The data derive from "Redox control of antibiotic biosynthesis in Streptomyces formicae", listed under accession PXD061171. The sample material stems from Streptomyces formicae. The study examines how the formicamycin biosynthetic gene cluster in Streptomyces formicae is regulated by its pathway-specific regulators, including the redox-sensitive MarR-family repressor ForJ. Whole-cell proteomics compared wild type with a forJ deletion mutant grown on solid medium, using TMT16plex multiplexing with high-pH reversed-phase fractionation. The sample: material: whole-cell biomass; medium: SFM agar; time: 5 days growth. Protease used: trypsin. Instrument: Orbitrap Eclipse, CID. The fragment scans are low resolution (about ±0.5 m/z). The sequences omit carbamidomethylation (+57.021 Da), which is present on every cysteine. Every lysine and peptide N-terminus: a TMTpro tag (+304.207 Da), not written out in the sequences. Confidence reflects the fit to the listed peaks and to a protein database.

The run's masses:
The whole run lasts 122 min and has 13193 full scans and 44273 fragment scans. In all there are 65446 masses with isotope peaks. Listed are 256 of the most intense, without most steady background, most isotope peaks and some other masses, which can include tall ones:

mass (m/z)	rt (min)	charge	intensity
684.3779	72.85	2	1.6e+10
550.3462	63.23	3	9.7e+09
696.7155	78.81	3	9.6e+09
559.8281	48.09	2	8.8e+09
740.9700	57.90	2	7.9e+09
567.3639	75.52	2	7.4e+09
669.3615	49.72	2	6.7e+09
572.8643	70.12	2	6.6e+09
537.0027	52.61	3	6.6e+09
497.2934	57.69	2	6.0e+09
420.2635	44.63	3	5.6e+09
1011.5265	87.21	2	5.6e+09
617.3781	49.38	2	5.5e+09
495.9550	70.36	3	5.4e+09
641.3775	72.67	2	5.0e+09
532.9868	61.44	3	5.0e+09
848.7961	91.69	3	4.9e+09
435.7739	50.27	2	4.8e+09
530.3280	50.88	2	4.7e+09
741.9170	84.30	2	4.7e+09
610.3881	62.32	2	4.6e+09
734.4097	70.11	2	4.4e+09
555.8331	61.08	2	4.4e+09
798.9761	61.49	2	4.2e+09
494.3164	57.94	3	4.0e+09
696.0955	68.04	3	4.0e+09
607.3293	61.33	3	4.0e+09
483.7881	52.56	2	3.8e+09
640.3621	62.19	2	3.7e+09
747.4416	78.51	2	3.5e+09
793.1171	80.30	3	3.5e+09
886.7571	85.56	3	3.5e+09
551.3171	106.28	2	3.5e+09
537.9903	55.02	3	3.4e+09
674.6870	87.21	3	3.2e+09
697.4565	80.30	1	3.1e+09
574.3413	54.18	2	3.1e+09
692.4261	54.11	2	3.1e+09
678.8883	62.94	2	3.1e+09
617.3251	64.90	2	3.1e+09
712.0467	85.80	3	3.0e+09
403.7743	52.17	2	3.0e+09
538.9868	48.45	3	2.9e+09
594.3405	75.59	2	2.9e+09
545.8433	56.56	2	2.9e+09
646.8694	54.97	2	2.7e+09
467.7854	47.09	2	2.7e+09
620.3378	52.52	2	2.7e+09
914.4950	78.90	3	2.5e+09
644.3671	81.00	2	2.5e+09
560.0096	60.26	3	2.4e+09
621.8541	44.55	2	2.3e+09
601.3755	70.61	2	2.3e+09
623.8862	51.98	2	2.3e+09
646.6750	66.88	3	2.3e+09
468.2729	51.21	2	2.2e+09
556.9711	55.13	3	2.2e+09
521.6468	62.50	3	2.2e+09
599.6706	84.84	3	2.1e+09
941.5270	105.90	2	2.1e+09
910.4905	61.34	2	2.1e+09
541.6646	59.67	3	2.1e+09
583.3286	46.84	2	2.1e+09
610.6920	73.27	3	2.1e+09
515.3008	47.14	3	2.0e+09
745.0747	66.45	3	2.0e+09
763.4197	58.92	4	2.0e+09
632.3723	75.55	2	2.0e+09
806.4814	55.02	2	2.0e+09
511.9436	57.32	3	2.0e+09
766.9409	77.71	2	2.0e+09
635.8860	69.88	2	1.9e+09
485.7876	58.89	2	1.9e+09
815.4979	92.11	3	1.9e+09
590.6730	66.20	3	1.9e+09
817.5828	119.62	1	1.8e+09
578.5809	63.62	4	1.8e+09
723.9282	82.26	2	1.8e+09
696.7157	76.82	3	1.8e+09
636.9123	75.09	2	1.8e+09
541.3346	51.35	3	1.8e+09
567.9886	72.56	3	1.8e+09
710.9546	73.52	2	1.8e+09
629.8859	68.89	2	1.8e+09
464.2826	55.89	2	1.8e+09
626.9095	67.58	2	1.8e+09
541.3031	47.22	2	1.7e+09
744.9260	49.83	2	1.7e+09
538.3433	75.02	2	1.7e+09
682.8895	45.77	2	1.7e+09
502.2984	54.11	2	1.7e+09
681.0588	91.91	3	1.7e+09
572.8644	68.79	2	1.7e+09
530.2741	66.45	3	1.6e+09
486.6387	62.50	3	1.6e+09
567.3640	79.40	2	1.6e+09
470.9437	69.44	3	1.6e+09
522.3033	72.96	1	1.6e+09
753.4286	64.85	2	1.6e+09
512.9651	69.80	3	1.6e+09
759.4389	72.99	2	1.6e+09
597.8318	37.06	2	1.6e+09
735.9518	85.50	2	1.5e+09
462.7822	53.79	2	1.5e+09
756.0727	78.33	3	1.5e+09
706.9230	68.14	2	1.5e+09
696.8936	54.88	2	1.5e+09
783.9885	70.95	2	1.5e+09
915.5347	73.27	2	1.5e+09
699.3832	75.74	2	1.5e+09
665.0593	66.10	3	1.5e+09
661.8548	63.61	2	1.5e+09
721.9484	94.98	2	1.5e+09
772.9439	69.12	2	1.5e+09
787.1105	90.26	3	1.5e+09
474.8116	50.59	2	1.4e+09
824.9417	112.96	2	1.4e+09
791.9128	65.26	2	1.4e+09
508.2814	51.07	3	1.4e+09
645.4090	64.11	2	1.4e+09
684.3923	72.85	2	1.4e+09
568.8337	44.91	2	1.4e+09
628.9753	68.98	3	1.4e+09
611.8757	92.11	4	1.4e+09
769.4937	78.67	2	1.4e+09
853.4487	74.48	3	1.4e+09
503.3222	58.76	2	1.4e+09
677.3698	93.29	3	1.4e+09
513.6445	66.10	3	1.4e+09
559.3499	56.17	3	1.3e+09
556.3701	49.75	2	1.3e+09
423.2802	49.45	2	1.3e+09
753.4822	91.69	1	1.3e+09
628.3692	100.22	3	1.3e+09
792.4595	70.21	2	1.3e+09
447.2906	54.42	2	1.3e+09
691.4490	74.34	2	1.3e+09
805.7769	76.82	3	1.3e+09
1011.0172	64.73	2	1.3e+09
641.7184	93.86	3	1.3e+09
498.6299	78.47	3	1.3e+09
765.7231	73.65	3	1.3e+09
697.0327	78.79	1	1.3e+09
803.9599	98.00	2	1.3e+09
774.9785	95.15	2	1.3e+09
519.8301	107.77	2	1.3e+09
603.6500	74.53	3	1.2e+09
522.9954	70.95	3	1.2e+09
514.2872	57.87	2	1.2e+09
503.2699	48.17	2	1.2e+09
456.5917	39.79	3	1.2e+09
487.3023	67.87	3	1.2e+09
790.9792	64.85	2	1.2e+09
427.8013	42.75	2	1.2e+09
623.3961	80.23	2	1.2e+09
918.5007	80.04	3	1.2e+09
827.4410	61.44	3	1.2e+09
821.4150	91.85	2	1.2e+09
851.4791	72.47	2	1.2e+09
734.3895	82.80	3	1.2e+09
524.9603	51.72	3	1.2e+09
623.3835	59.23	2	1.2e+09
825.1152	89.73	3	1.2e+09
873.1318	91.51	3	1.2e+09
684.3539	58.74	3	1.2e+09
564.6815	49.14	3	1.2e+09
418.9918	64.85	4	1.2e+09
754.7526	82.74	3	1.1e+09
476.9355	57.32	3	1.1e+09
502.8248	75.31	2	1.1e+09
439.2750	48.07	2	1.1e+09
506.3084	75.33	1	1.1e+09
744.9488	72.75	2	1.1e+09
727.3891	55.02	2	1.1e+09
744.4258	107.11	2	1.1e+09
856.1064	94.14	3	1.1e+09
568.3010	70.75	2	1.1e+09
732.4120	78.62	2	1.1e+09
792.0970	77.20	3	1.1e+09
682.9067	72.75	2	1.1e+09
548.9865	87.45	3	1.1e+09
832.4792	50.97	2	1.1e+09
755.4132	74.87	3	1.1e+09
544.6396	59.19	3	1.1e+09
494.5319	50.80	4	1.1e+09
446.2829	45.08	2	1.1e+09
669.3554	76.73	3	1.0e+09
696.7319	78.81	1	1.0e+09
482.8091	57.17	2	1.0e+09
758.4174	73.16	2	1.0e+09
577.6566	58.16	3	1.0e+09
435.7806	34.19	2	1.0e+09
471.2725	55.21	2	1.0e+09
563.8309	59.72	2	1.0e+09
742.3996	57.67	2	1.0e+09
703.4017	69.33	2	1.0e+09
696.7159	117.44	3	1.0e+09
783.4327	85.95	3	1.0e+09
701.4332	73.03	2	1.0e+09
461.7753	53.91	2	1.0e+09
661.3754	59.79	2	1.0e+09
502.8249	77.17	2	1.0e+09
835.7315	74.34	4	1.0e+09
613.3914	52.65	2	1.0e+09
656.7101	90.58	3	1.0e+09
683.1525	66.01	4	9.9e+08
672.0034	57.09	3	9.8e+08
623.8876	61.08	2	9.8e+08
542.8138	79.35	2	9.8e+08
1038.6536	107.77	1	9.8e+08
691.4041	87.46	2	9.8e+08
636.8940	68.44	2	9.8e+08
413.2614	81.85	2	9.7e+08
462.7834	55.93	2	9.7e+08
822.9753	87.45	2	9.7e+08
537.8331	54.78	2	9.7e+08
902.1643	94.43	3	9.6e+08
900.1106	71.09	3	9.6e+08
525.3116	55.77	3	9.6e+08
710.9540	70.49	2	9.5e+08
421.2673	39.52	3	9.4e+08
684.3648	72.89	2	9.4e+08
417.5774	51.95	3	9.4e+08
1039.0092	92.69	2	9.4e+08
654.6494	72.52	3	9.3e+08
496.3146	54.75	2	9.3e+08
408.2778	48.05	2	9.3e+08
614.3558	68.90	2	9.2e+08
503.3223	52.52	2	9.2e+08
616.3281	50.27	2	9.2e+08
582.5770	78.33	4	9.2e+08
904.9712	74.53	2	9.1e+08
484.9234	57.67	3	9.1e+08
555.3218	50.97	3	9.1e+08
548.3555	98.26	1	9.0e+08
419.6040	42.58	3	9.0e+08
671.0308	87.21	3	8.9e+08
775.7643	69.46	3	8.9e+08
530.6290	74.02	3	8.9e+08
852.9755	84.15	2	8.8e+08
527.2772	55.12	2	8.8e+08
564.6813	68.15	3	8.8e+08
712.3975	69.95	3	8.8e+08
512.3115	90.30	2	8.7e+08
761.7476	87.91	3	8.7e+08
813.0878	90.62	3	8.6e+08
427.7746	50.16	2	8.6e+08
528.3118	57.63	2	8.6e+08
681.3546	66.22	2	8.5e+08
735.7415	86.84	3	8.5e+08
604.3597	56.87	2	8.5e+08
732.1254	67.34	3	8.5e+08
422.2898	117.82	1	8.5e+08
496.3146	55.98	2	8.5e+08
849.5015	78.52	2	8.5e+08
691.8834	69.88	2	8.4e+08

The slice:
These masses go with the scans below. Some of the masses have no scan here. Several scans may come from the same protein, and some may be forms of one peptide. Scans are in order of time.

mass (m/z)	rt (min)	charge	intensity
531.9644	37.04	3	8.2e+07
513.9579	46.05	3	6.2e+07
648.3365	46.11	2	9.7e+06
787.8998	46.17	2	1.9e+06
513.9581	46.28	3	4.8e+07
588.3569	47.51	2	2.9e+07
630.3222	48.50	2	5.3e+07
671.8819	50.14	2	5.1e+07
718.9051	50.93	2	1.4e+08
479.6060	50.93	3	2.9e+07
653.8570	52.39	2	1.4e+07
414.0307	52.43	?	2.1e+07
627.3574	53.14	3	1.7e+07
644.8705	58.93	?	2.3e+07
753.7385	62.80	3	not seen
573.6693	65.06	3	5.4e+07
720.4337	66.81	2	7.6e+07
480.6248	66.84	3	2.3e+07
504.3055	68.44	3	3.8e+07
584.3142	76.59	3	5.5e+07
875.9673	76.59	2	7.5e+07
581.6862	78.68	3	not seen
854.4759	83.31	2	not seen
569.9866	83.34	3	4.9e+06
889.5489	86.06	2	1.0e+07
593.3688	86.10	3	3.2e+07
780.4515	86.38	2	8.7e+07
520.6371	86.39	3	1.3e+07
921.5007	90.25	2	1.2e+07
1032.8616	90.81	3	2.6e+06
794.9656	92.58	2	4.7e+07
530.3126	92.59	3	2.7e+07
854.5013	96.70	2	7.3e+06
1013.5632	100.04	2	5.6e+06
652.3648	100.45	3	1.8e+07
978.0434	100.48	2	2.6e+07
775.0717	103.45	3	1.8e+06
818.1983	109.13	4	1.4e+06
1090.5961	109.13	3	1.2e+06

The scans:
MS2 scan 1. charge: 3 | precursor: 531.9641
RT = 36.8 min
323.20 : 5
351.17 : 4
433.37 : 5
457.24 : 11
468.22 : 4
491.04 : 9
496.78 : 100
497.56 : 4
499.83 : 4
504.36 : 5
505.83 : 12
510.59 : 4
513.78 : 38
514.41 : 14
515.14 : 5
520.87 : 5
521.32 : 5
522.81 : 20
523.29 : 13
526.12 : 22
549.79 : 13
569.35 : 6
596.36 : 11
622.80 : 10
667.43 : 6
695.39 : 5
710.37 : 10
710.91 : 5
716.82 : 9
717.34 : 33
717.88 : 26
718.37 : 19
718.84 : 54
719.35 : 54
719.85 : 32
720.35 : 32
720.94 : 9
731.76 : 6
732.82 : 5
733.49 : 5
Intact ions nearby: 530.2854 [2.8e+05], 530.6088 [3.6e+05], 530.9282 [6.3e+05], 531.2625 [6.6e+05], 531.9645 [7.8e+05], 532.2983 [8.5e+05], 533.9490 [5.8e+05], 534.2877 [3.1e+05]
Best candidate: YQASQVRPQGR
ID confidence: tentative
Peak assignments: 457.24 y4, 468.22 b1, 499.83 y9²⁺, 526.12 precursor-H2O³⁺, 569.35 b7²⁺, 596.36 b2, 667.43 b3, 710.37 b10²⁺

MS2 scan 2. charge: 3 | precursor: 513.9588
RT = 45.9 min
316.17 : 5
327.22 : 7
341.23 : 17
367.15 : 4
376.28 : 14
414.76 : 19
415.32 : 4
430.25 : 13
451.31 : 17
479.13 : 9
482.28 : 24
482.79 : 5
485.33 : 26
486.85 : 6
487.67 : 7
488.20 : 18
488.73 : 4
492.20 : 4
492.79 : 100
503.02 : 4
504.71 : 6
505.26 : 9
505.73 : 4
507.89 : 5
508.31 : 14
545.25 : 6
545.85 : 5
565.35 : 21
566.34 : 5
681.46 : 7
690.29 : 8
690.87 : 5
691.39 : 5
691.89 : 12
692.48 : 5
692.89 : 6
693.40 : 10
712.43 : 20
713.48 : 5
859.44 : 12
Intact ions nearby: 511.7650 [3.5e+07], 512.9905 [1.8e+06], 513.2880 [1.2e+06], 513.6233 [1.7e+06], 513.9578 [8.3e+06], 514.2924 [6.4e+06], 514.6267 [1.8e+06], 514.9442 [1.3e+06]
Best candidate: AHPAM[Oxidation]FNK
ID confidence: confident
Peak assignments: 341.23 b4²⁺, 376.28 b1, 414.76 b5²⁺, 430.25 y4²⁺, 451.31 y1, 485.33 a2, 488.20 b6²⁺, 508.31 precursor-H2O³⁺, 545.25 b7²⁺, 565.35 y2, 566.34 y2 iso1, 681.46 b4, 712.43 y3, 713.48 y3 iso1, 859.44 y4

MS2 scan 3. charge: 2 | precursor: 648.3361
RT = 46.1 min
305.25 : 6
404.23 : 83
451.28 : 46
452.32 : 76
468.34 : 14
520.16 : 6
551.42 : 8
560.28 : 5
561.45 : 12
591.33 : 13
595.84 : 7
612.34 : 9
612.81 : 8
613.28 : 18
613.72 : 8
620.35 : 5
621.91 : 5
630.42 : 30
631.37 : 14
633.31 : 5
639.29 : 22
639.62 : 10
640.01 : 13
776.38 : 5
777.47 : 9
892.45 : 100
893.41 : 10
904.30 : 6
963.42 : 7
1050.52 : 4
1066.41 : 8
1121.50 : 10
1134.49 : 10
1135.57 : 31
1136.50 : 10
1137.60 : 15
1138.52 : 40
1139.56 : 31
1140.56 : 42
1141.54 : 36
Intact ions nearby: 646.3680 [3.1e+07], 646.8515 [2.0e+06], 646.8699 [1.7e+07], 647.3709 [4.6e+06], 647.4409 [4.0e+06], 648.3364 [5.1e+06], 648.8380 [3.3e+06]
Best candidate: SQAWDASAR
ID confidence: confident
Peak assignments: 404.23 y4, 520.16 b2, 591.33 b3, 639.29 precursor-H2O²⁺, 776.38 y7, 777.47 b4, 892.45 b5, 893.41 b5 iso1, 904.30 y8, 963.42 b6, 1050.52 b7, 1121.50 b8

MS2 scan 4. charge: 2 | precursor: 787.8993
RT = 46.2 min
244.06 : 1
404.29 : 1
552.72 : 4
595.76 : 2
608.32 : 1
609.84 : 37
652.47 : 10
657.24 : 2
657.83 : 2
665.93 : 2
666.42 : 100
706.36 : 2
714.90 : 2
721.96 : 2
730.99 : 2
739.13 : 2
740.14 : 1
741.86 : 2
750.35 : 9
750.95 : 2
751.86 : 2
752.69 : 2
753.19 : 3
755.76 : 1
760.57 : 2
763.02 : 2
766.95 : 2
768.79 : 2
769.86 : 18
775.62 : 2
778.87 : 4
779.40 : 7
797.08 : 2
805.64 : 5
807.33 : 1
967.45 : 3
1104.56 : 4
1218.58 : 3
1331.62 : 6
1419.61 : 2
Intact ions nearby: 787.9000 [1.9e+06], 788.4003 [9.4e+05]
Best candidate: VSSQTCHNLPAG
ID confidence: confident
Peak assignments: 404.29 b1, 552.72 b7²⁺, 609.84 b8²⁺, 666.42 b9²⁺, 706.36 b4, 714.90 b10²⁺, 750.35 y7-H2O or b11²⁺, 778.87 precursor-H2O²⁺, 967.45 b6, 1104.56 b7, 1218.58 b8, 1331.62 b9

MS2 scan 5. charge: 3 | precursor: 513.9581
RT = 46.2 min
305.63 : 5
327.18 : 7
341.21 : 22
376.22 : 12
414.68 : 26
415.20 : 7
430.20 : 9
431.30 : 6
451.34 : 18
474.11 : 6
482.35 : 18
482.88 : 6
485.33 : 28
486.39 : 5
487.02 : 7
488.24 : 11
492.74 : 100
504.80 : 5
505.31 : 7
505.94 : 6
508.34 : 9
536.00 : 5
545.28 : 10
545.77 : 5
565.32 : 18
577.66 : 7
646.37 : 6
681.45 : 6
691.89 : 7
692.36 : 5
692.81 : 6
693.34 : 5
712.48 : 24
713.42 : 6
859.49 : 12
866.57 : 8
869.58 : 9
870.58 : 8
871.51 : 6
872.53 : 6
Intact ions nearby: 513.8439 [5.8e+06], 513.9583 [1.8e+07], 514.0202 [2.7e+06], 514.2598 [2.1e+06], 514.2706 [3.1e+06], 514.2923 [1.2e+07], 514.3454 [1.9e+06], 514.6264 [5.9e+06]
Same precursor as scan 2 and at about the same time. The peaks in common include scan 2's b5²⁺, b6²⁺, b7²⁺, y1, y2, y3, y4 and y4²⁺.
Best candidate: AHPAM[Oxidation]FNK
ID confidence: confident
Peak assignments: 341.21 b4²⁺, 376.22 b1, 414.68 b5²⁺, 430.20 y4²⁺, 451.34 y1, 485.33 a2, 488.24 b6²⁺, 508.34 precursor-H2O³⁺, 545.28 b7²⁺, 565.32 y2, 681.45 b4, 712.48 y3, 713.42 y3 iso1, 859.49 y4

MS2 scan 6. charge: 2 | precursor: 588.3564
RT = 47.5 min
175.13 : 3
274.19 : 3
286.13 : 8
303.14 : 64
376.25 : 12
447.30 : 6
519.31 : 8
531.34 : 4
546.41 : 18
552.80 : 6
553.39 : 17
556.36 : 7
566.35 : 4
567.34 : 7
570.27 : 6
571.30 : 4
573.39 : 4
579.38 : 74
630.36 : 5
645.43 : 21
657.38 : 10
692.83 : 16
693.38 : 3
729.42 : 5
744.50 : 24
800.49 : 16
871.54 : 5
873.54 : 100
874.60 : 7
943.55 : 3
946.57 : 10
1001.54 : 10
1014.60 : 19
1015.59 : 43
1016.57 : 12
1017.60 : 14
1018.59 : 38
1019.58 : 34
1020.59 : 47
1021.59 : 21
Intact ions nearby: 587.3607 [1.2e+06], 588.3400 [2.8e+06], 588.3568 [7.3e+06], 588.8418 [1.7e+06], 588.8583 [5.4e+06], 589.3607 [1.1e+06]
Best candidate: AAVVVEQR
ID confidence: confident
Peak assignments: 175.13 y1, 286.13 y2-NH3, 303.14 y2, 376.25 b1, 447.30 b2, 531.34 y4, 546.41 b3, 579.38 precursor-H2O²⁺, 630.36 y5, 645.43 b4, 729.42 y6, 744.50 b5, 800.49 y7, 873.54 b6, 874.60 b6 iso1, 1001.54 b7

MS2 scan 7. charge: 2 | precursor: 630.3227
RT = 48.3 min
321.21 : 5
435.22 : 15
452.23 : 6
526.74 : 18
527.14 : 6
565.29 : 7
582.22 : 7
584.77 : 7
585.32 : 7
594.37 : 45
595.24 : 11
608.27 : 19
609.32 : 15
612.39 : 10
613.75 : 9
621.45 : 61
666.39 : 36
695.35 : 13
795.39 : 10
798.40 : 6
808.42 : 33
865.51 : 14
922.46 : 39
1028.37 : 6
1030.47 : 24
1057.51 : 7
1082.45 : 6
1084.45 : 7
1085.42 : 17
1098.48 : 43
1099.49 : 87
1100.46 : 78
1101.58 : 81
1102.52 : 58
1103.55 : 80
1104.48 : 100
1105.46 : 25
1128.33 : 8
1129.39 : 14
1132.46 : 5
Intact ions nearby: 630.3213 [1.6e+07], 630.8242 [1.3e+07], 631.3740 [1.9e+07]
Best candidate: CETLGGYR
ID confidence: confident
Peak assignments: 321.21 y2-NH3, 435.22 y4-NH3, 452.23 y4, 565.29 y5, 594.37 b2, 595.24 b2 iso1, 621.45 precursor-H2O²⁺, 666.39 y6, 695.35 b3, 795.39 y7, 808.42 b4, 865.51 b5, 922.46 b6, 1057.51 a7, 1085.42 b7

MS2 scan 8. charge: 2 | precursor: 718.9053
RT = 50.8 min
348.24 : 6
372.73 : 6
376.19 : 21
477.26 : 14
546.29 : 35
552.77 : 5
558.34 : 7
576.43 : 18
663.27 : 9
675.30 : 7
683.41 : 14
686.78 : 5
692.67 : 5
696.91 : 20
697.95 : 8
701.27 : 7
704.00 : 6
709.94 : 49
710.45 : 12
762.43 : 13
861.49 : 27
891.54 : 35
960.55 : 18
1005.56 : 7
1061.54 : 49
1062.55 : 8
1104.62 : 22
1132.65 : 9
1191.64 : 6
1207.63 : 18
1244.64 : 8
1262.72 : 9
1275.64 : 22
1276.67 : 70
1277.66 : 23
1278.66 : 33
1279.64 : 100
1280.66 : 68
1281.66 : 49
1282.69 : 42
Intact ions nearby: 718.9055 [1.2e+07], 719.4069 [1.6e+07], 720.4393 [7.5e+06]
Best candidate: ATVSVENVSAR
ID confidence: confident
Peak assignments: 348.24 a1, 376.19 b1, 477.26 b2, 546.29 y5, 558.34 b3-H2O, 576.43 b3, 663.27 b4, 675.30 y6, 709.94 precursor-H2O²⁺, 762.43 b5, 861.49 y8, 891.54 b6, 960.55 y9, 1005.56 b7, 1061.54 y10, 1062.55 y10 iso1, 1104.62 b8, 1191.64 b9, 1244.64 b10-H2O, 1262.72 b10

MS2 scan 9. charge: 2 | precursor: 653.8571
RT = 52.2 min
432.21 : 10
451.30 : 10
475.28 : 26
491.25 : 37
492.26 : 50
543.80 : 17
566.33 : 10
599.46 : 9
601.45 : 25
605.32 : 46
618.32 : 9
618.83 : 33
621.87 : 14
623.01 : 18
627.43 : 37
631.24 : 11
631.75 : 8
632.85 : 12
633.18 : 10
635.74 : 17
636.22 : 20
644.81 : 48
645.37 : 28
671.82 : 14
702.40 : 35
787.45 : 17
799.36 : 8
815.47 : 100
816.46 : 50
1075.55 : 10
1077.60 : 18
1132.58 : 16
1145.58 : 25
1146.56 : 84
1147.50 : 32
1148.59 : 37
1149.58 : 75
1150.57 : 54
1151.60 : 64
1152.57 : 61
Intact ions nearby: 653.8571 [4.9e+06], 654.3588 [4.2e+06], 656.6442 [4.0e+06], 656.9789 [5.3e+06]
Best candidate: GENPIPYGR
ID confidence: confident
Peak assignments: 475.28 y4-NH3, 491.25 b2, 492.26 y4, 605.32 y5 or b3, 644.81 precursor-H2O²⁺, 702.40 y6, 787.45 a5, 799.36 y7-NH3, 815.47 b5, 816.46 y7, 1075.55 b7, 1132.58 b8

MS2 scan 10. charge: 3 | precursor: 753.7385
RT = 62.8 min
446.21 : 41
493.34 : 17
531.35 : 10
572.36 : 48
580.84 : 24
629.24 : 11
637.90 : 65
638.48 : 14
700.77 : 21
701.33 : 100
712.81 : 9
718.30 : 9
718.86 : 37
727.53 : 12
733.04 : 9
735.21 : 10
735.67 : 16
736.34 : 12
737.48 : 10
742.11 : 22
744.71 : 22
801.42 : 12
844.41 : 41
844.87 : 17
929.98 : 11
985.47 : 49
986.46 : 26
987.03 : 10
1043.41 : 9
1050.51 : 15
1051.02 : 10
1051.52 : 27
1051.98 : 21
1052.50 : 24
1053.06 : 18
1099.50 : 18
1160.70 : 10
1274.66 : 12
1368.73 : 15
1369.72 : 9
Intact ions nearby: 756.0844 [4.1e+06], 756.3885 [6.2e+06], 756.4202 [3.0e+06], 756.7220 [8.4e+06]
Best candidate: IRDSDLGVNPSNDGNIIR
ID confidence: confident
Peak assignments: 446.21 b5²⁺, 493.34 y9²⁺, 531.35 b7²⁺, 572.36 y5, 580.84 b8²⁺, 637.90 b9²⁺, 801.42 y7, 844.41 b13²⁺, 929.98 b15²⁺, 985.47 y9, 1043.41 b17²⁺ or b7-H2O, 1099.50 y10, 1160.70 b8, 1274.66 b9, 1368.73 y13, 1369.72 y13 iso1

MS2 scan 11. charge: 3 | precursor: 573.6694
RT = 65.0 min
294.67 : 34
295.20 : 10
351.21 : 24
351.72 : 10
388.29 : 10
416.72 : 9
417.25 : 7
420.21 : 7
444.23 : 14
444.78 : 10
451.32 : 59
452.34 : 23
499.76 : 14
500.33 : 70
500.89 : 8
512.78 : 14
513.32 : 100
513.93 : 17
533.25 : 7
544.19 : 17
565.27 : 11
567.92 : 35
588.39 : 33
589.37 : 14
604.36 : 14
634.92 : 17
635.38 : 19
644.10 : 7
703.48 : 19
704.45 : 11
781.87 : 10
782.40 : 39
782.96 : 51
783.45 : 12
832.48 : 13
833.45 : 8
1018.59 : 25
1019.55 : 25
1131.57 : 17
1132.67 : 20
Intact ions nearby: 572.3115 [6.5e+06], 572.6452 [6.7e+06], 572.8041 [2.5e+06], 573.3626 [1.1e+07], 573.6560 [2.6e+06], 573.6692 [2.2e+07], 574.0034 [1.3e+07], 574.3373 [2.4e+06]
Best candidate: DLAVEADLHK
ID confidence: confident
Peak assignments: 294.67 y2²⁺, 351.21 y3²⁺, 416.72 b5²⁺, 420.21 b1, 444.23 y5²⁺, 451.32 y1, 499.76 y6-H2O²⁺, 533.25 b2, 567.92 precursor-H2O³⁺, 588.39 y2, 589.37 y2 iso1, 604.36 b3, 634.92 b9²⁺, 703.48 b4, 704.45 b4 iso1, 832.48 b5, 833.45 b5 iso1, 1018.59 b7, 1131.57 b8

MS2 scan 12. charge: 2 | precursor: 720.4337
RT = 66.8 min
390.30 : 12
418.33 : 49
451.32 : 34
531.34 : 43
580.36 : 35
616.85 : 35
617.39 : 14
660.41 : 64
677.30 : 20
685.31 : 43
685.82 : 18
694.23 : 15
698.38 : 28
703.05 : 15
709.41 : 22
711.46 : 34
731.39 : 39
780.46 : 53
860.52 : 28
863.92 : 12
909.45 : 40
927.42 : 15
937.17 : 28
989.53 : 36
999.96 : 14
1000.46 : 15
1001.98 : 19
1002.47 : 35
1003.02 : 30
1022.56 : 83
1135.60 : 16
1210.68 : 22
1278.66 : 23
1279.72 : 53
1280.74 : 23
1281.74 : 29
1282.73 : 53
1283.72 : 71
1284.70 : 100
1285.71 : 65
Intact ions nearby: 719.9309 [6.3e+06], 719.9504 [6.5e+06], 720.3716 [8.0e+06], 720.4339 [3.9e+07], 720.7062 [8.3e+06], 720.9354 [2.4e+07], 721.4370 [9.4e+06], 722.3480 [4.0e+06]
Best candidate: LLEAEEK
ID confidence: confident
Peak assignments: 390.30 a1, 418.33 b1, 451.32 y1, 531.34 b2, 580.36 y2, 660.41 b3, 709.41 y3, 711.46 precursor-H2O²⁺, 731.39 b4, 780.46 y4, 860.52 b5, 909.45 y5, 989.53 b6, 1022.56 y6

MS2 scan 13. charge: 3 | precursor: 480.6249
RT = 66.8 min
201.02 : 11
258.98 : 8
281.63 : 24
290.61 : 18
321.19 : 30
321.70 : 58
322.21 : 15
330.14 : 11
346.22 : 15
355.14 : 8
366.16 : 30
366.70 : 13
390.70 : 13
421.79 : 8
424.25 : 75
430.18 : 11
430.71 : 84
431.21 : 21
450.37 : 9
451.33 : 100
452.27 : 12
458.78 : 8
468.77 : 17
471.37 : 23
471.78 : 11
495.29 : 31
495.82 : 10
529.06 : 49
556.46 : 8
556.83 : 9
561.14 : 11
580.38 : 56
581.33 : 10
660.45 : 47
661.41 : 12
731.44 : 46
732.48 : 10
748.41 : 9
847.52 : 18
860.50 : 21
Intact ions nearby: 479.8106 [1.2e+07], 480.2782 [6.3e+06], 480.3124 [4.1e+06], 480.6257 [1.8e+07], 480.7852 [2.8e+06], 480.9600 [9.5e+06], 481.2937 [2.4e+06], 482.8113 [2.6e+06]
The same neutral mass as scan 12, at another charge and at about the same time. Shared peaks include scan 12's b3, b4, b5, y1 and y2.
Best candidate: LLEAEEK
ID confidence: confident
Peak assignments: 366.16 b4²⁺, 390.70 y4²⁺, 421.79 b5-H2O²⁺, 430.71 b5²⁺, 451.33 y1, 452.27 y1 iso1, 495.29 b6²⁺, 580.38 y2, 581.33 y2 iso1, 660.45 b3, 661.41 b3 iso1, 731.44 b4, 732.48 b4 iso1, 860.50 b5

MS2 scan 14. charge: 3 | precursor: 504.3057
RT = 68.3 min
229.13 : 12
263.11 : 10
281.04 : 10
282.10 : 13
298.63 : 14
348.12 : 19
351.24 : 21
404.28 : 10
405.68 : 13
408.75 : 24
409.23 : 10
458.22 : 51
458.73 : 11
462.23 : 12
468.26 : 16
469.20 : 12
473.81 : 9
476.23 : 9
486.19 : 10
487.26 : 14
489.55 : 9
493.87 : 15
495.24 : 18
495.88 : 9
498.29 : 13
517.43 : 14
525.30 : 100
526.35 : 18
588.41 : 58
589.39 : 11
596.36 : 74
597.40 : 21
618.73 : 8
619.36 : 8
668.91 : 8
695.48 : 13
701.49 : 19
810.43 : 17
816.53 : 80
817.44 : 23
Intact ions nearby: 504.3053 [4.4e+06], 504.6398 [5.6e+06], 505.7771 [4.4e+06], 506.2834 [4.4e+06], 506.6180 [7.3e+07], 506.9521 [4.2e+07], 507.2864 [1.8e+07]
Best candidate: VLAIDVAGGHVR
ID confidence: confident
Peak assignments: 263.11 y5²⁺, 298.63 y6²⁺, 348.12 y7²⁺, 404.28 b1, 405.68 y8²⁺, 458.22 b6²⁺, 462.23 y9²⁺, 468.26 y4, 493.87 b7²⁺, 517.43 b2, 525.30 y5, 526.35 y5 iso1, 588.41 b3, 589.39 b3 iso1, 596.36 y6, 597.40 y6 iso1, 619.36 b10²⁺, 668.91 b11²⁺, 695.48 y7, 701.49 b4, 810.43 y8, 816.53 b5, 817.44 b5 iso1

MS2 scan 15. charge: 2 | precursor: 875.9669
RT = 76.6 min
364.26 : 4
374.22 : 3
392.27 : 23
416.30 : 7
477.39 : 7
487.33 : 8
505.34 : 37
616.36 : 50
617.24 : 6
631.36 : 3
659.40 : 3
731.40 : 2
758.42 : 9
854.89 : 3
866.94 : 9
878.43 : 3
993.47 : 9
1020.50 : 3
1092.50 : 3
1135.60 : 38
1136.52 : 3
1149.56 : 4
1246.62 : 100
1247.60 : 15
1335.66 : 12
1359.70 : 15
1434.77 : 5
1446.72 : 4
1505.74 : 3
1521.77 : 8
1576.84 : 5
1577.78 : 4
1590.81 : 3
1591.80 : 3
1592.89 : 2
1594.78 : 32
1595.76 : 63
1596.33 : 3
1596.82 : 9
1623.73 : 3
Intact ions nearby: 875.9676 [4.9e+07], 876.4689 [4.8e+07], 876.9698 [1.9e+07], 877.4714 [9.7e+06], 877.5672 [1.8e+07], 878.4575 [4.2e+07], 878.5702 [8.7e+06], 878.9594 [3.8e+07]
Best candidate: SLPGVDFDAEVAAR
ID confidence: confident
Peak assignments: 364.26 a1, 392.27 b1, 416.30 y4, 477.39 a2, 487.33 b2-H2O, 505.34 b2, 616.36 y6, 617.24 y6 iso1, 631.36 a4, 659.40 b4, 731.40 y7, 758.42 b5, 866.94 precursor-H2O²⁺, 878.43 y8, 993.47 y9, 1020.50 b7, 1092.50 y10, 1135.60 b8, 1136.52 b8 iso1, 1149.56 y11, 1246.62 y12, 1247.60 y12 iso1, 1335.66 b10, 1359.70 y13, 1434.77 b11, 1505.74 b12, 1576.84 b13, 1577.78 b13 iso1

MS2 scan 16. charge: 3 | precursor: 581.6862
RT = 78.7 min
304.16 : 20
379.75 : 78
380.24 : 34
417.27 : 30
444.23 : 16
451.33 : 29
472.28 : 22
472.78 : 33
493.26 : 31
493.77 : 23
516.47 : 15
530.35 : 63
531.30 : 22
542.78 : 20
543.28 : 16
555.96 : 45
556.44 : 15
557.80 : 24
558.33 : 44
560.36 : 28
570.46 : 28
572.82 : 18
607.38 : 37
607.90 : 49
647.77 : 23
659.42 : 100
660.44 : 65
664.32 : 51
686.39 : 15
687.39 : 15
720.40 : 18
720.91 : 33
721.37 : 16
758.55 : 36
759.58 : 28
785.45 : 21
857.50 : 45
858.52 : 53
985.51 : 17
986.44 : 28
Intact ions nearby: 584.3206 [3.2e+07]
Best candidate: ALAVVQGNGVLLER
ID confidence: confident
Peak assignments: 304.16 y2, 417.27 y3, 472.78 b7²⁺, 493.26 y9²⁺, 530.35 y4, 531.30 y4 iso1, 542.78 y10²⁺, 558.33 b9²⁺, 560.36 b3, 607.38 b10²⁺, 659.42 b4, 664.32 b11²⁺, 686.39 y6, 720.91 b12²⁺, 758.55 b5, 785.45 b13²⁺, 857.50 y8, 985.51 y9

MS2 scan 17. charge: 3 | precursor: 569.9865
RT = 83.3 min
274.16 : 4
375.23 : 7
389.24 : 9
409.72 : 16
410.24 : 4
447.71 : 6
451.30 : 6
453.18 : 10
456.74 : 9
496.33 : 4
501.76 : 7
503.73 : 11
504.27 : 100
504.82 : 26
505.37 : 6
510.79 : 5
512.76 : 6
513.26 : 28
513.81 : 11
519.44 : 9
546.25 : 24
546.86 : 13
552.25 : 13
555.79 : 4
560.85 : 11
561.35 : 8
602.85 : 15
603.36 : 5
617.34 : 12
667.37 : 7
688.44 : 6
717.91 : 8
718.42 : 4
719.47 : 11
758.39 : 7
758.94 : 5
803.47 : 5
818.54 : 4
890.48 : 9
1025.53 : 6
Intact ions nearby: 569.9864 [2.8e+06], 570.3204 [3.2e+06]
Best candidate: TIAEVSDALETVR
ID confidence: confident
Peak assignments: 274.16 y2, 375.23 y3, 409.72 b5²⁺, 453.18 b6²⁺, 501.76 b7-H2O²⁺, 504.27 y4, 510.79 b7²⁺, 519.44 b2, 546.25 b8²⁺, 602.85 b9²⁺, 617.34 y5, 667.37 b10²⁺, 688.44 y6, 717.91 b11²⁺, 719.47 b4, 758.39 b12-H2O²⁺, 803.47 y7, 818.54 b5, 890.48 y8

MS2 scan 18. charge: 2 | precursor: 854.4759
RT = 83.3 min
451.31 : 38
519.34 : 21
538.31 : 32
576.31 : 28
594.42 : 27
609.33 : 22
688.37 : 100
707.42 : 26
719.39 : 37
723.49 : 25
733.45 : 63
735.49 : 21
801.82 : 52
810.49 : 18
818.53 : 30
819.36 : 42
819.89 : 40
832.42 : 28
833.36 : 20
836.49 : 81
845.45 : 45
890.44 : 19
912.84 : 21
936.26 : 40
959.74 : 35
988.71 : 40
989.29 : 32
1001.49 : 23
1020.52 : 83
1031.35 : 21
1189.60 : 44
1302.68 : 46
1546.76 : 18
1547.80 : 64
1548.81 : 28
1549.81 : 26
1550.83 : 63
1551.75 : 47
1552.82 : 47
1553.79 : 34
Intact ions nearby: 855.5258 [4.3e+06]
Same neutral mass as scan 17, in a different charge state and at about the same time. Shared peaks include scan 17's b2, b4, b5, y6 and y8.
Best candidate: TIAEVSDALETVR
ID confidence: fairly confident
Peak assignments: 519.34 b2, 688.37 y6, 719.39 b4, 818.53 b5, 845.45 precursor-H2O²⁺, 890.44 y8, 1020.52 b7, 1189.60 y11, 1302.68 y12

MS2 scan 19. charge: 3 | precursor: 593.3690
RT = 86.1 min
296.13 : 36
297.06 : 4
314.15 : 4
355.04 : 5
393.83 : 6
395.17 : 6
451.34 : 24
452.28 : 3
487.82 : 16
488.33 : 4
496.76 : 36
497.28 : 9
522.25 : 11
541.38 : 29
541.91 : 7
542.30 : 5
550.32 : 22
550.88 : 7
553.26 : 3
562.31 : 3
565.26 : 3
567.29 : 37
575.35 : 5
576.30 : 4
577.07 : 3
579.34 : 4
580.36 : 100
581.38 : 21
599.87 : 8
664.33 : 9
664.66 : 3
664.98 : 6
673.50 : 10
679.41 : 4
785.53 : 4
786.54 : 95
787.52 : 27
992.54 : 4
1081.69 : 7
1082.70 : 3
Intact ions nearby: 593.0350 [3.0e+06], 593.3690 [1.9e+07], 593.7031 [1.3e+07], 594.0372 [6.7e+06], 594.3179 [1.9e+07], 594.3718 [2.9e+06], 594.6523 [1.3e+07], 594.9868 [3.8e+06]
Best candidate: IALALPDTVEK
ID confidence: confident
Peak assignments: 393.83 b5²⁺, 451.34 y1, 452.28 y1 iso1, 487.82 y6-H2O²⁺, 496.76 y6²⁺, 541.38 b8-H2O²⁺, 550.32 b8²⁺, 553.26 y7²⁺, 562.31 y2-H2O, 580.36 y2, 581.38 y2 iso1, 599.87 b9²⁺, 664.33 b10²⁺, 673.50 b4, 679.41 y3, 786.54 b5, 787.52 b5 iso1, 992.54 y6, 1081.69 b8-H2O, 1082.70 b8-H2O iso1

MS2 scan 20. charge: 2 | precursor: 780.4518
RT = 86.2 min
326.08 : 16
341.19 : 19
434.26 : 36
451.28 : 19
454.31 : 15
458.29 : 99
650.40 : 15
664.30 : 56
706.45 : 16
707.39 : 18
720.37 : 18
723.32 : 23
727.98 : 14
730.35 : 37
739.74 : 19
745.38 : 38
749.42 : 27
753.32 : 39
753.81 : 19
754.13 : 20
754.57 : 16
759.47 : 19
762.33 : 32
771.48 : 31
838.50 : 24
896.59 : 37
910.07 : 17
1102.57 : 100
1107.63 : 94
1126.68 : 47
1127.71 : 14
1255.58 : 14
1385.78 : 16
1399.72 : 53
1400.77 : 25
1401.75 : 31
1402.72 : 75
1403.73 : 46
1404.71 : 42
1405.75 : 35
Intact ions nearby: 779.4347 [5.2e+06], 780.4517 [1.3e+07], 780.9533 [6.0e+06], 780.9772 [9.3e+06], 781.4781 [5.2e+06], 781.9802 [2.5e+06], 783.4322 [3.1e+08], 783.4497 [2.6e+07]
Best candidate: ETELPLDVLAR
ID confidence: fairly confident
Peak assignments: 341.19 y3-H2O, 434.26 b1, 458.29 y4, 664.30 b3, 749.42 a4, 759.47 b4-H2O, 771.48 precursor-H2O²⁺, 896.59 y8, 1102.57 b7, 1126.68 y10, 1127.71 y10 iso1, 1385.78 b10

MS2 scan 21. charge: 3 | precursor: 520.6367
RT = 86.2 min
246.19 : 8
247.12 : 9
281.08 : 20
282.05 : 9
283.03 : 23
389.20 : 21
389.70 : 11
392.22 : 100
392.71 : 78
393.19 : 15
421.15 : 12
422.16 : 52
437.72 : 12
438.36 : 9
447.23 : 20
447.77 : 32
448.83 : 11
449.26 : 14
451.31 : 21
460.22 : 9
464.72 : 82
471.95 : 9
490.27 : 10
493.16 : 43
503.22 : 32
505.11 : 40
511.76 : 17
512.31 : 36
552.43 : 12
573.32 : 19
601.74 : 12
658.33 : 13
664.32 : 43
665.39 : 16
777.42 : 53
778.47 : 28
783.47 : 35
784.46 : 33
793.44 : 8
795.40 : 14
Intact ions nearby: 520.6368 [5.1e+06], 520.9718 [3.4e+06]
Best candidate: ETELPLDVLAR
ID confidence: fairly confident
Peak assignments: 246.19 y2, 392.22 y7²⁺, 437.72 b5²⁺, 449.26 y8²⁺, 573.32 y5, 601.74 b8²⁺, 658.33 b9²⁺, 664.32 b3, 665.39 b3 iso1, 777.42 b4, 778.47 b4 iso1, 783.47 y7

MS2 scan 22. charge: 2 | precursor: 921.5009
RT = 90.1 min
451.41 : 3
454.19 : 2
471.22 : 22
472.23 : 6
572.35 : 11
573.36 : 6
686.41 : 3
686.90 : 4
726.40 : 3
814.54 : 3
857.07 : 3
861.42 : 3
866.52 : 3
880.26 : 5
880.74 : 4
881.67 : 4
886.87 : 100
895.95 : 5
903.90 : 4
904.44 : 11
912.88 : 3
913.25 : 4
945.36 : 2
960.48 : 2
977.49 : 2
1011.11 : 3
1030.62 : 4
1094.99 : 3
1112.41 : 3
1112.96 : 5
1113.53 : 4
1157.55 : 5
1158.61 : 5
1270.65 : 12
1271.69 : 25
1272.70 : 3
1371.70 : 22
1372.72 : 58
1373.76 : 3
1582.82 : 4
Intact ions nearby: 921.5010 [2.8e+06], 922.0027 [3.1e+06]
Best candidate: IVADYYGALTPINQ
ID confidence: leaning
Peak assignments: 454.19 y4-NH3, 471.22 y4, 472.23 y4 iso1, 572.35 y5, 866.52 b5, 1157.55 b8, 1158.61 b8 iso1, 1270.65 b9, 1371.70 b10

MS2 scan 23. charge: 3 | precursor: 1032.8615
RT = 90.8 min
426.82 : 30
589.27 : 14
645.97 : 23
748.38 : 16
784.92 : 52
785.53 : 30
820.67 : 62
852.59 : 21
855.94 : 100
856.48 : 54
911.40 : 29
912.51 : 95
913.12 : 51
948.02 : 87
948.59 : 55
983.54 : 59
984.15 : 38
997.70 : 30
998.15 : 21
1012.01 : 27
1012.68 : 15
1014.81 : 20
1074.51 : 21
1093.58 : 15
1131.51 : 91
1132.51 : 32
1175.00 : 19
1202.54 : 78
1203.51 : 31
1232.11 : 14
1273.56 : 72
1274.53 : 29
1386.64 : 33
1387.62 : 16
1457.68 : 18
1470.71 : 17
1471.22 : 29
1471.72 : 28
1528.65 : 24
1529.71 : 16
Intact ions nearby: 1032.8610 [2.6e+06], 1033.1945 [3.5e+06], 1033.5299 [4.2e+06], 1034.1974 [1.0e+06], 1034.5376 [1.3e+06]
Best candidate: KDPNNIYDAALAAGYYLCANDR
ID confidence: confident
Peak assignments: 426.82 b2²⁺, 589.27 b5²⁺, 645.97 b6²⁺, 748.38 y6, 784.92 b8²⁺, 820.67 b9²⁺, 852.59 b2, 855.94 b10²⁺, 911.40 y7, 912.51 b11²⁺, 948.02 b12²⁺, 983.54 b13²⁺, 1012.01 b14²⁺, 1074.51 y8, 1093.58 b15²⁺, 1131.51 y9, 1132.51 y9 iso1, 1175.00 b16²⁺, 1202.54 y10, 1203.51 y10 iso1, 1232.11 b17²⁺, 1273.56 y11, 1274.53 y11 iso1, 1386.64 y12, 1387.62 y12 iso1, 1457.68 y13, 1528.65 y14, 1529.71 y14 iso1

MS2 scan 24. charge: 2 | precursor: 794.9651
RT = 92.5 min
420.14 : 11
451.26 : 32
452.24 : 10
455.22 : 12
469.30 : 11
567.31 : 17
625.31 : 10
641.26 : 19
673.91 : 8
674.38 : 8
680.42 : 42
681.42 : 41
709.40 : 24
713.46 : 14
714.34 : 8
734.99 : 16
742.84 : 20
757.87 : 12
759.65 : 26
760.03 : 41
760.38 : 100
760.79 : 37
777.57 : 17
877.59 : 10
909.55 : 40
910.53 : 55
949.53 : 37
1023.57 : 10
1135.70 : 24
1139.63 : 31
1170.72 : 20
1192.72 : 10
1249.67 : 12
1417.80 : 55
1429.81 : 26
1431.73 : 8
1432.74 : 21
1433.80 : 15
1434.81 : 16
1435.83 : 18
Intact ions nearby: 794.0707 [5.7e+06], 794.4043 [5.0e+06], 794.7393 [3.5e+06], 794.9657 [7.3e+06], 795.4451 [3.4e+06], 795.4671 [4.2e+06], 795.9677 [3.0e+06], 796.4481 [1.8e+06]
Best candidate: DFLPVFDK
ID confidence: confident
Peak assignments: 420.14 b1, 451.26 y1, 452.24 y1 iso1, 455.22 y5²⁺, 567.31 b2, 680.42 b3, 713.46 y3, 714.34 y3 iso1, 777.57 b4, 909.55 y5, 1023.57 b6

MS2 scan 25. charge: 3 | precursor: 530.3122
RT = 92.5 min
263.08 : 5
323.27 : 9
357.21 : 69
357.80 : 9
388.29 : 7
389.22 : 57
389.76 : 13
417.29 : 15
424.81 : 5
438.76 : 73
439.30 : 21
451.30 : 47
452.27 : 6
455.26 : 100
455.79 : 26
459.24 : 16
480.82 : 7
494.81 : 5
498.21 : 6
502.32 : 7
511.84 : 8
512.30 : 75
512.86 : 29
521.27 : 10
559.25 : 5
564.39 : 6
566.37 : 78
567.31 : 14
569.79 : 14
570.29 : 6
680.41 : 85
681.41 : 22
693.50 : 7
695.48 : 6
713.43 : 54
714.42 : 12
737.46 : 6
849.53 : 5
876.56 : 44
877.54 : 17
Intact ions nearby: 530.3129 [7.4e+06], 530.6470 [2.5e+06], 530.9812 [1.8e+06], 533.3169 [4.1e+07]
Same neutral mass as scan 24, in a different charge state and at about the same time. Recurring here: that scan's b3, y1, y3 and y5²⁺.
Best candidate: DFLPVFDK
ID confidence: confident
Peak assignments: 357.21 y3²⁺, 389.22 b4²⁺, 438.76 b5²⁺, 451.30 y1, 452.27 y1 iso1, 455.26 y5²⁺, 511.84 y6²⁺, 566.37 y2, 569.79 b7²⁺, 680.41 b3, 681.41 b3 iso1, 695.48 y3-H2O, 713.43 y3, 714.42 y3 iso1, 876.56 b5, 877.54 b5 iso1

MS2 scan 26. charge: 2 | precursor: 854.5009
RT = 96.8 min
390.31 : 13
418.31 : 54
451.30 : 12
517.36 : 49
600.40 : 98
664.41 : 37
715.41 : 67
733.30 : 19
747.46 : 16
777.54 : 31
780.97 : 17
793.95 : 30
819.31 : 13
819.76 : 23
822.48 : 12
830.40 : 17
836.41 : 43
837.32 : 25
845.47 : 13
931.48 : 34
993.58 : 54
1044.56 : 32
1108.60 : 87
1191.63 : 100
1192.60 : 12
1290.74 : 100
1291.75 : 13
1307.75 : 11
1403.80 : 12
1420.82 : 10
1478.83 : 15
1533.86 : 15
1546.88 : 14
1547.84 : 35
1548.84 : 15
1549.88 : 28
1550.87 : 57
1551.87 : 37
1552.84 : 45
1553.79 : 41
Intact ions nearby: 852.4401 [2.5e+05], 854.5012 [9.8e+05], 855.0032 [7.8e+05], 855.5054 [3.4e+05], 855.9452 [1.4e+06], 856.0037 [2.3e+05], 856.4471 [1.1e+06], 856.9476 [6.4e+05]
Best candidate: LVFITDDAQLLR
ID confidence: confident
Peak assignments: 390.31 a1, 418.31 b1, 517.36 b2, 600.40 y5, 664.41 b3, 715.41 y6, 777.54 b4, 830.40 y7, 845.47 precursor-H2O²⁺, 931.48 y8, 993.58 b6, 1044.56 y9, 1108.60 b7, 1191.63 y10, 1192.60 y10 iso1, 1290.74 y11, 1291.75 y11 iso1, 1307.75 b9, 1403.80 b10-NH3, 1420.82 b10, 1533.86 b11

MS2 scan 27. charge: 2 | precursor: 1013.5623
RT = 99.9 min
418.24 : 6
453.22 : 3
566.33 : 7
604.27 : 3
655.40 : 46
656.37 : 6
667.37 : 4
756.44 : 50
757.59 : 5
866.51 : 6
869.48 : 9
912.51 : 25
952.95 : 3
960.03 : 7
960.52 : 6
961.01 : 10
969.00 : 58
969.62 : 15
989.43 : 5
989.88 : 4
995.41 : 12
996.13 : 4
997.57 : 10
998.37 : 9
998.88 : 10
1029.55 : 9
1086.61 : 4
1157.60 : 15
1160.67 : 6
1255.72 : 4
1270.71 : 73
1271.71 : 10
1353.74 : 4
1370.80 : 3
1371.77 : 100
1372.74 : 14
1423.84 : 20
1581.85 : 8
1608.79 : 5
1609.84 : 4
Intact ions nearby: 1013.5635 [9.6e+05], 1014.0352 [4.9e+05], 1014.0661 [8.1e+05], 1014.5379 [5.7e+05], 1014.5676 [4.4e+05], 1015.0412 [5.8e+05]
Best candidate: IVADYYGALTPINQLA
ID confidence: confident
Peak assignments: 418.24 b1, 655.40 y6, 656.37 y6 iso1, 756.44 y7, 757.59 y7 iso1, 866.51 b5, 869.48 y8, 997.57 y10, 1029.55 b6, 1086.61 b7, 1157.60 b8, 1160.67 y11, 1270.71 b9, 1271.71 b9 iso1, 1353.74 b10-H2O, 1371.77 b10, 1372.74 b10 iso1, 1581.85 b12, 1608.79 y15, 1609.84 y15 iso1

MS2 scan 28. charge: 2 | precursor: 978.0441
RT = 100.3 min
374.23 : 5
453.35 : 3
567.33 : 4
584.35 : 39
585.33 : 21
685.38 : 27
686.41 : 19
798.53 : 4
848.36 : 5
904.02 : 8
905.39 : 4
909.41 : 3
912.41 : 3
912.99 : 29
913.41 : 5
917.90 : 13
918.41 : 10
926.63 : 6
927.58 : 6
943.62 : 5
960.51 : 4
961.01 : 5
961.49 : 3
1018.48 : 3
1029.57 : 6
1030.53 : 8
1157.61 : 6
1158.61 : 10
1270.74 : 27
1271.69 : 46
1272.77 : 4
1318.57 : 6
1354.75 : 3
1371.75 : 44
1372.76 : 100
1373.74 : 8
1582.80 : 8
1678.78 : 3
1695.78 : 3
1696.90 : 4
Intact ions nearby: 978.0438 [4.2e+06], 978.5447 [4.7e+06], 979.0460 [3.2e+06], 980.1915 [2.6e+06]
Relative to scan 27, the neutral mass is about 71.04 Da lighter. Shared peaks include scan 27's b6, b8, b9 and b10. Shifted by that mass: that scan's y6 to 584.35 (y5 here), y8 to 798.53 (y7 here), y10 to 926.63 (y9 here).
Best candidate: IVADYYGALTPINQL
ID confidence: fairly confident
Peak assignments: 374.23 y3, 567.33 y5-NH3, 584.35 y5, 685.38 y6 or b4-H2O, 798.53 y7, 848.36 b5-H2O, 926.63 y9, 1029.57 b6, 1157.61 b8, 1270.74 b9, 1354.75 b10-NH3, 1371.75 b10, 1678.78 b13-NH3

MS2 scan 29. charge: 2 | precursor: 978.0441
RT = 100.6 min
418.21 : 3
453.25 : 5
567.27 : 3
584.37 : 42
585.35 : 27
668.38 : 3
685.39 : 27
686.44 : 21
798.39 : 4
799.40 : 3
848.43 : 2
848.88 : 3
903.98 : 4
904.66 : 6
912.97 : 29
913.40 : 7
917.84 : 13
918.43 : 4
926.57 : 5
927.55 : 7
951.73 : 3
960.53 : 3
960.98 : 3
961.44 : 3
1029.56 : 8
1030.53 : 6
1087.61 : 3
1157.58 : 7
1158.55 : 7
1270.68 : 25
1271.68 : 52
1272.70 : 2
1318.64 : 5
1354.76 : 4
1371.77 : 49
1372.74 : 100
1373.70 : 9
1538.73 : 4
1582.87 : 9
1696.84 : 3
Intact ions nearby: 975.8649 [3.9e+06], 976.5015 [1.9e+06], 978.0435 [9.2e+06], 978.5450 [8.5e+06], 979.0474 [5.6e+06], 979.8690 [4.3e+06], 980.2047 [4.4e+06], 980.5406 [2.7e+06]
Same precursor as scan 28 and at about the same time. The peaks in common include that scan's b6, b8, b9, b10, y5, y7 and y9.
Best candidate: IVADYYGALTPINQL
ID confidence: fairly confident
Peak assignments: 418.21 b1, 567.27 y5-NH3, 584.37 y5, 668.38 y6-NH3, 685.39 y6 or b4-H2O, 798.39 y7, 848.43 b5-H2O, 926.57 y9, 1029.56 b6, 1030.53 b6 iso1, 1157.58 b8, 1270.68 b9, 1354.76 b10-NH3, 1371.77 b10

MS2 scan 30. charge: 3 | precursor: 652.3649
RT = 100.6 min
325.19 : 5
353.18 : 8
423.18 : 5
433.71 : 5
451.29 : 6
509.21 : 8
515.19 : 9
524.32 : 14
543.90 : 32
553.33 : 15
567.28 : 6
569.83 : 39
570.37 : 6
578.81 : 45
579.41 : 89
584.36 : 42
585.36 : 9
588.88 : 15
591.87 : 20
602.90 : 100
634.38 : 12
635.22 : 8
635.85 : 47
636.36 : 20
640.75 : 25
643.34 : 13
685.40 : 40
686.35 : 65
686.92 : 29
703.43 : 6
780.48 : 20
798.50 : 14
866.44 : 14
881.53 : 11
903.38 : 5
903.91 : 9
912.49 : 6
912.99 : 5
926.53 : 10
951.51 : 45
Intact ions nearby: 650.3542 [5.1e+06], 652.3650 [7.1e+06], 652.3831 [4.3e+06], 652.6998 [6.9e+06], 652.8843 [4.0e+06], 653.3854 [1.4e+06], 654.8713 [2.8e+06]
The same neutral mass as scan 28, at another charge and at about the same time. Recurring here: that scan's y5, y7 and y9.
Best candidate: IVADYYGALTPINQL
ID confidence: fairly confident
Peak assignments: 543.90 b7²⁺, 567.28 y5-NH3, 579.41 b8²⁺, 584.36 y5, 585.36 y5 iso1, 635.85 b9²⁺, 685.40 y6, 686.35 b10²⁺, 703.43 b4, 780.48 y7-H2O, 798.50 y7, 866.44 b5, 912.49 b14²⁺, 926.53 y9

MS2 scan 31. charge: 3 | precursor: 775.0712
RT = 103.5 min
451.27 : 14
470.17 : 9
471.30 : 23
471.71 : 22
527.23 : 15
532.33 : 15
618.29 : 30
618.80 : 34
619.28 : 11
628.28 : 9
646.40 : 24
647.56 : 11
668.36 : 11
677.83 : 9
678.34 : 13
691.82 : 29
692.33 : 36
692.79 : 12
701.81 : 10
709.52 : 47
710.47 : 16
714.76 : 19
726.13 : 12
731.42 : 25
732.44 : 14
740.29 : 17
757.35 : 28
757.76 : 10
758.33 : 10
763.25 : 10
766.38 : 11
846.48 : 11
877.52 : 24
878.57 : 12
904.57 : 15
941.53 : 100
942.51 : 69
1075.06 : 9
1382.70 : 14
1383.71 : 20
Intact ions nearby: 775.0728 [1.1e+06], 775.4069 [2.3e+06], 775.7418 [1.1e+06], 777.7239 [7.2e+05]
Best candidate: VTGFPAWDGFPLGDALAER
ID confidence: tentative
Peak assignments: 471.71 y9²⁺, 618.80 b9²⁺, 692.33 b10²⁺, 709.52 b4, 710.47 b4 iso1, 731.42 y7, 732.44 y7 iso1, 740.29 b11²⁺, 877.52 b6, 878.57 b6 iso1, 941.53 y9, 942.51 y9 iso1, 1075.06 b18²⁺, 1382.70 b10

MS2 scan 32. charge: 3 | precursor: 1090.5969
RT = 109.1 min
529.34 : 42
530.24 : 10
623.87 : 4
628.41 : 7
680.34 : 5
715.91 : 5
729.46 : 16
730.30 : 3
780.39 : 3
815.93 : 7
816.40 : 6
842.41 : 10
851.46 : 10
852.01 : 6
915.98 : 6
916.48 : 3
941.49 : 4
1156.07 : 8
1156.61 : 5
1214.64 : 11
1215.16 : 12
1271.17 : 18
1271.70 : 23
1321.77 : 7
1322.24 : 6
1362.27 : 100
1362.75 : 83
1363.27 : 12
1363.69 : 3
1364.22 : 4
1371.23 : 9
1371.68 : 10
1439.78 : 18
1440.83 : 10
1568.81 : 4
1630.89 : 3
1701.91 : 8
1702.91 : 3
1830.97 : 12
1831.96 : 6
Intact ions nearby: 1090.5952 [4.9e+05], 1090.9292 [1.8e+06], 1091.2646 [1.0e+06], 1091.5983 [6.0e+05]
Best candidate: GDQGTTLVVALAEAAEPAASTAVITVPWAR
ID confidence: fairly confident
Peak assignments: 529.34 y4, 530.24 y4 iso1, 623.87 b10²⁺, 628.41 y5, 680.34 b11²⁺, 715.91 b12²⁺, 729.46 y6, 730.30 y6 iso1, 780.39 b13²⁺, 815.93 b14²⁺, 842.41 y7, 851.46 b15²⁺, 915.98 b16²⁺, 941.49 y8, 1156.07 b22-H2O²⁺, 1214.64 b23²⁺, 1271.17 b24²⁺, 1271.70 y12, 1321.77 b25²⁺, 1362.27 b26-H2O²⁺, 1371.68 b26²⁺, 1439.78 y14, 1440.83 y14 iso1, 1568.81 y15, 1630.89 b14, 1701.91 b15, 1702.91 b15 iso1, 1830.97 b16, 1831.96 b16 iso1

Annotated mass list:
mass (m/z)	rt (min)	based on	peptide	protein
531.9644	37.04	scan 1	YQASQVRPQGR (uncertain)	DNA topoisomerase (ATP-hydrolyzing) (A0A291QGQ2), if the peptide is right
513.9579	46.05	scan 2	AHPAM[Oxidation]FNK	frr
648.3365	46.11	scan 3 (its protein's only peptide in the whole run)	SQAWDASAR	Deoxyguanosinetriphosphate triphosphohydrolase-like protein (A0A291Q7R7) (rests on one peptide)
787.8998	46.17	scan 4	VSSQTCHNLPAG	histidine kinase (A0A291QGS2)
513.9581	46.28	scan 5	AHPAM[Oxidation]FNK	frr
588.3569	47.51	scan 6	AAVVVEQR	Protein YobA (A0A291QBC0)
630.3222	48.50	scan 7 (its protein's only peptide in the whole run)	CETLGGYR	Secreted protein (A0A291Q2S8) (rests on one peptide)
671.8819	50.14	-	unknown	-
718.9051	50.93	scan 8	ATVSVENVSAR	DNA topoisomerase (ATP-hydrolyzing) (A0A291QGQ2)
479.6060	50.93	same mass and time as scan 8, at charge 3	ATVSVENVSAR	DNA topoisomerase (ATP-hydrolyzing) (A0A291QGQ2)
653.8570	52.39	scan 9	GENPIPYGR	Uncharacterized protein (A0A291QI48)
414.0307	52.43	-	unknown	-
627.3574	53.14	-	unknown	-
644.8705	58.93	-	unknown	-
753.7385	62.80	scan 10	IRDSDLGVNPSNDGNIIR	frr
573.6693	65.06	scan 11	DLAVEADLHK	Secreted protein (A0A291Q657)
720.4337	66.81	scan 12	LLEAEEK	frr
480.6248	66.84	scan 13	LLEAEEK	frr
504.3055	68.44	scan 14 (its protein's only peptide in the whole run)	VLAIDVAGGHVR	Serine/threonine-protein kinase AfsK (A0A291QAN7) (rests on one peptide)
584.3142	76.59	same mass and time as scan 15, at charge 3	SLPGVDFDAEVAAR	Secreted protein (A0A291Q657)
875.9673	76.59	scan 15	SLPGVDFDAEVAAR	Secreted protein (A0A291Q657)
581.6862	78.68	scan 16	ALAVVQGNGVLLER	histidine kinase (A0A291QGS2)
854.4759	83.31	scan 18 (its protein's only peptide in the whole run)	TIAEVSDALETVR	Superfamily I DNA and RNA helicase (A0A291Q149) (rests on one peptide)
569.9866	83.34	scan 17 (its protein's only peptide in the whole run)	TIAEVSDALETVR	Superfamily I DNA and RNA helicase (A0A291Q149) (rests on one peptide)
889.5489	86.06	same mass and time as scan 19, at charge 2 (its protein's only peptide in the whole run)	IALALPDTVEK	MmcQ/YjbR family DNA-binding protein (A0A291QK54) (rests on one peptide)
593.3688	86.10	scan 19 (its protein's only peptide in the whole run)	IALALPDTVEK	MmcQ/YjbR family DNA-binding protein (A0A291QK54) (rests on one peptide)
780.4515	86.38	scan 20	ETELPLDVLAR	aminodeoxychorismate lyase (A0A291Q3R9)
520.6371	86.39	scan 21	ETELPLDVLAR	aminodeoxychorismate lyase (A0A291Q3R9)
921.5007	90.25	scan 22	IVADYYGALTPINQ (uncertain)	frr, if the peptide is right
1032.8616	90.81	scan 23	KDPNNIYDAALAAGYYLCANDR	Secreted protein (A0A291Q657)
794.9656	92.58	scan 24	DFLPVFDK	Uncharacterized protein (A0A291QI48)
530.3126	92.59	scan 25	DFLPVFDK	Uncharacterized protein (A0A291QI48)
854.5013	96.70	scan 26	LVFITDDAQLLR	DNA topoisomerase (ATP-hydrolyzing) (A0A291QGQ2)
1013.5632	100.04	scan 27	IVADYYGALTPINQLA	frr
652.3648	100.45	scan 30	IVADYYGALTPINQL	frr
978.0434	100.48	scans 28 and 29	IVADYYGALTPINQL	frr
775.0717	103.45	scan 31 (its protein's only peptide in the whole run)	VTGFPAWDGFPLGDALAER (uncertain)	N-acetylglucosamine-6P-responsive transcriptional repressor NagC, ROK family (A0A291Q8R6), if the peptide is right (rests on one peptide)
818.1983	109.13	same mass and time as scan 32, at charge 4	GDQGTTLVVALAEAAEPAASTAVITVPWAR	aminodeoxychorismate lyase (A0A291Q3R9)
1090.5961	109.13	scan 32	GDQGTTLVVALAEAAEPAASTAVITVPWAR	aminodeoxychorismate lyase (A0A291Q3R9)

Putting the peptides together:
- Scans 2, 5, 10, 12, 13, 27, 28, 29 and 30: 5 peptides of Ribosome-recycling factor (frr, A0A291QH91). These scans cover residues 6-12, 32-55 and 82-99 of its 185 residues. Scan 22 may belong here too.
- Scans 4 and 16: 2 peptides of histidine kinase (KY5_5992, A0A291QGS2). These scans cover residues 79-90 and 297-310 of its 414 residues.
- Scans 8 and 26: 2 peptides of DNA topoisomerase (ATP-hydrolyzing) (KY5_5972c, A0A291QGQ2). These scans cover residues 256-266 and 670-681 of its 817 residues. Scan 1 may belong here too.
- Scans 9, 24 and 25: 2 peptides of Uncharacterized protein (KY5_6373, A0A291QI48). These scans cover residues 93-101 and 390-397 of its 532 residues.
- Scans 11, 15 and 23: 3 peptides of Secreted protein (KY5_1957c, A0A291Q657). These scans cover residues 201-232 and 439-452 of its 600 residues.
- Scans 20, 21 and 32: 2 peptides of aminodeoxychorismate lyase (KY5_1331c, A0A291Q3R9). These scans cover residues 102-131 and 214-224 of its 273 residues.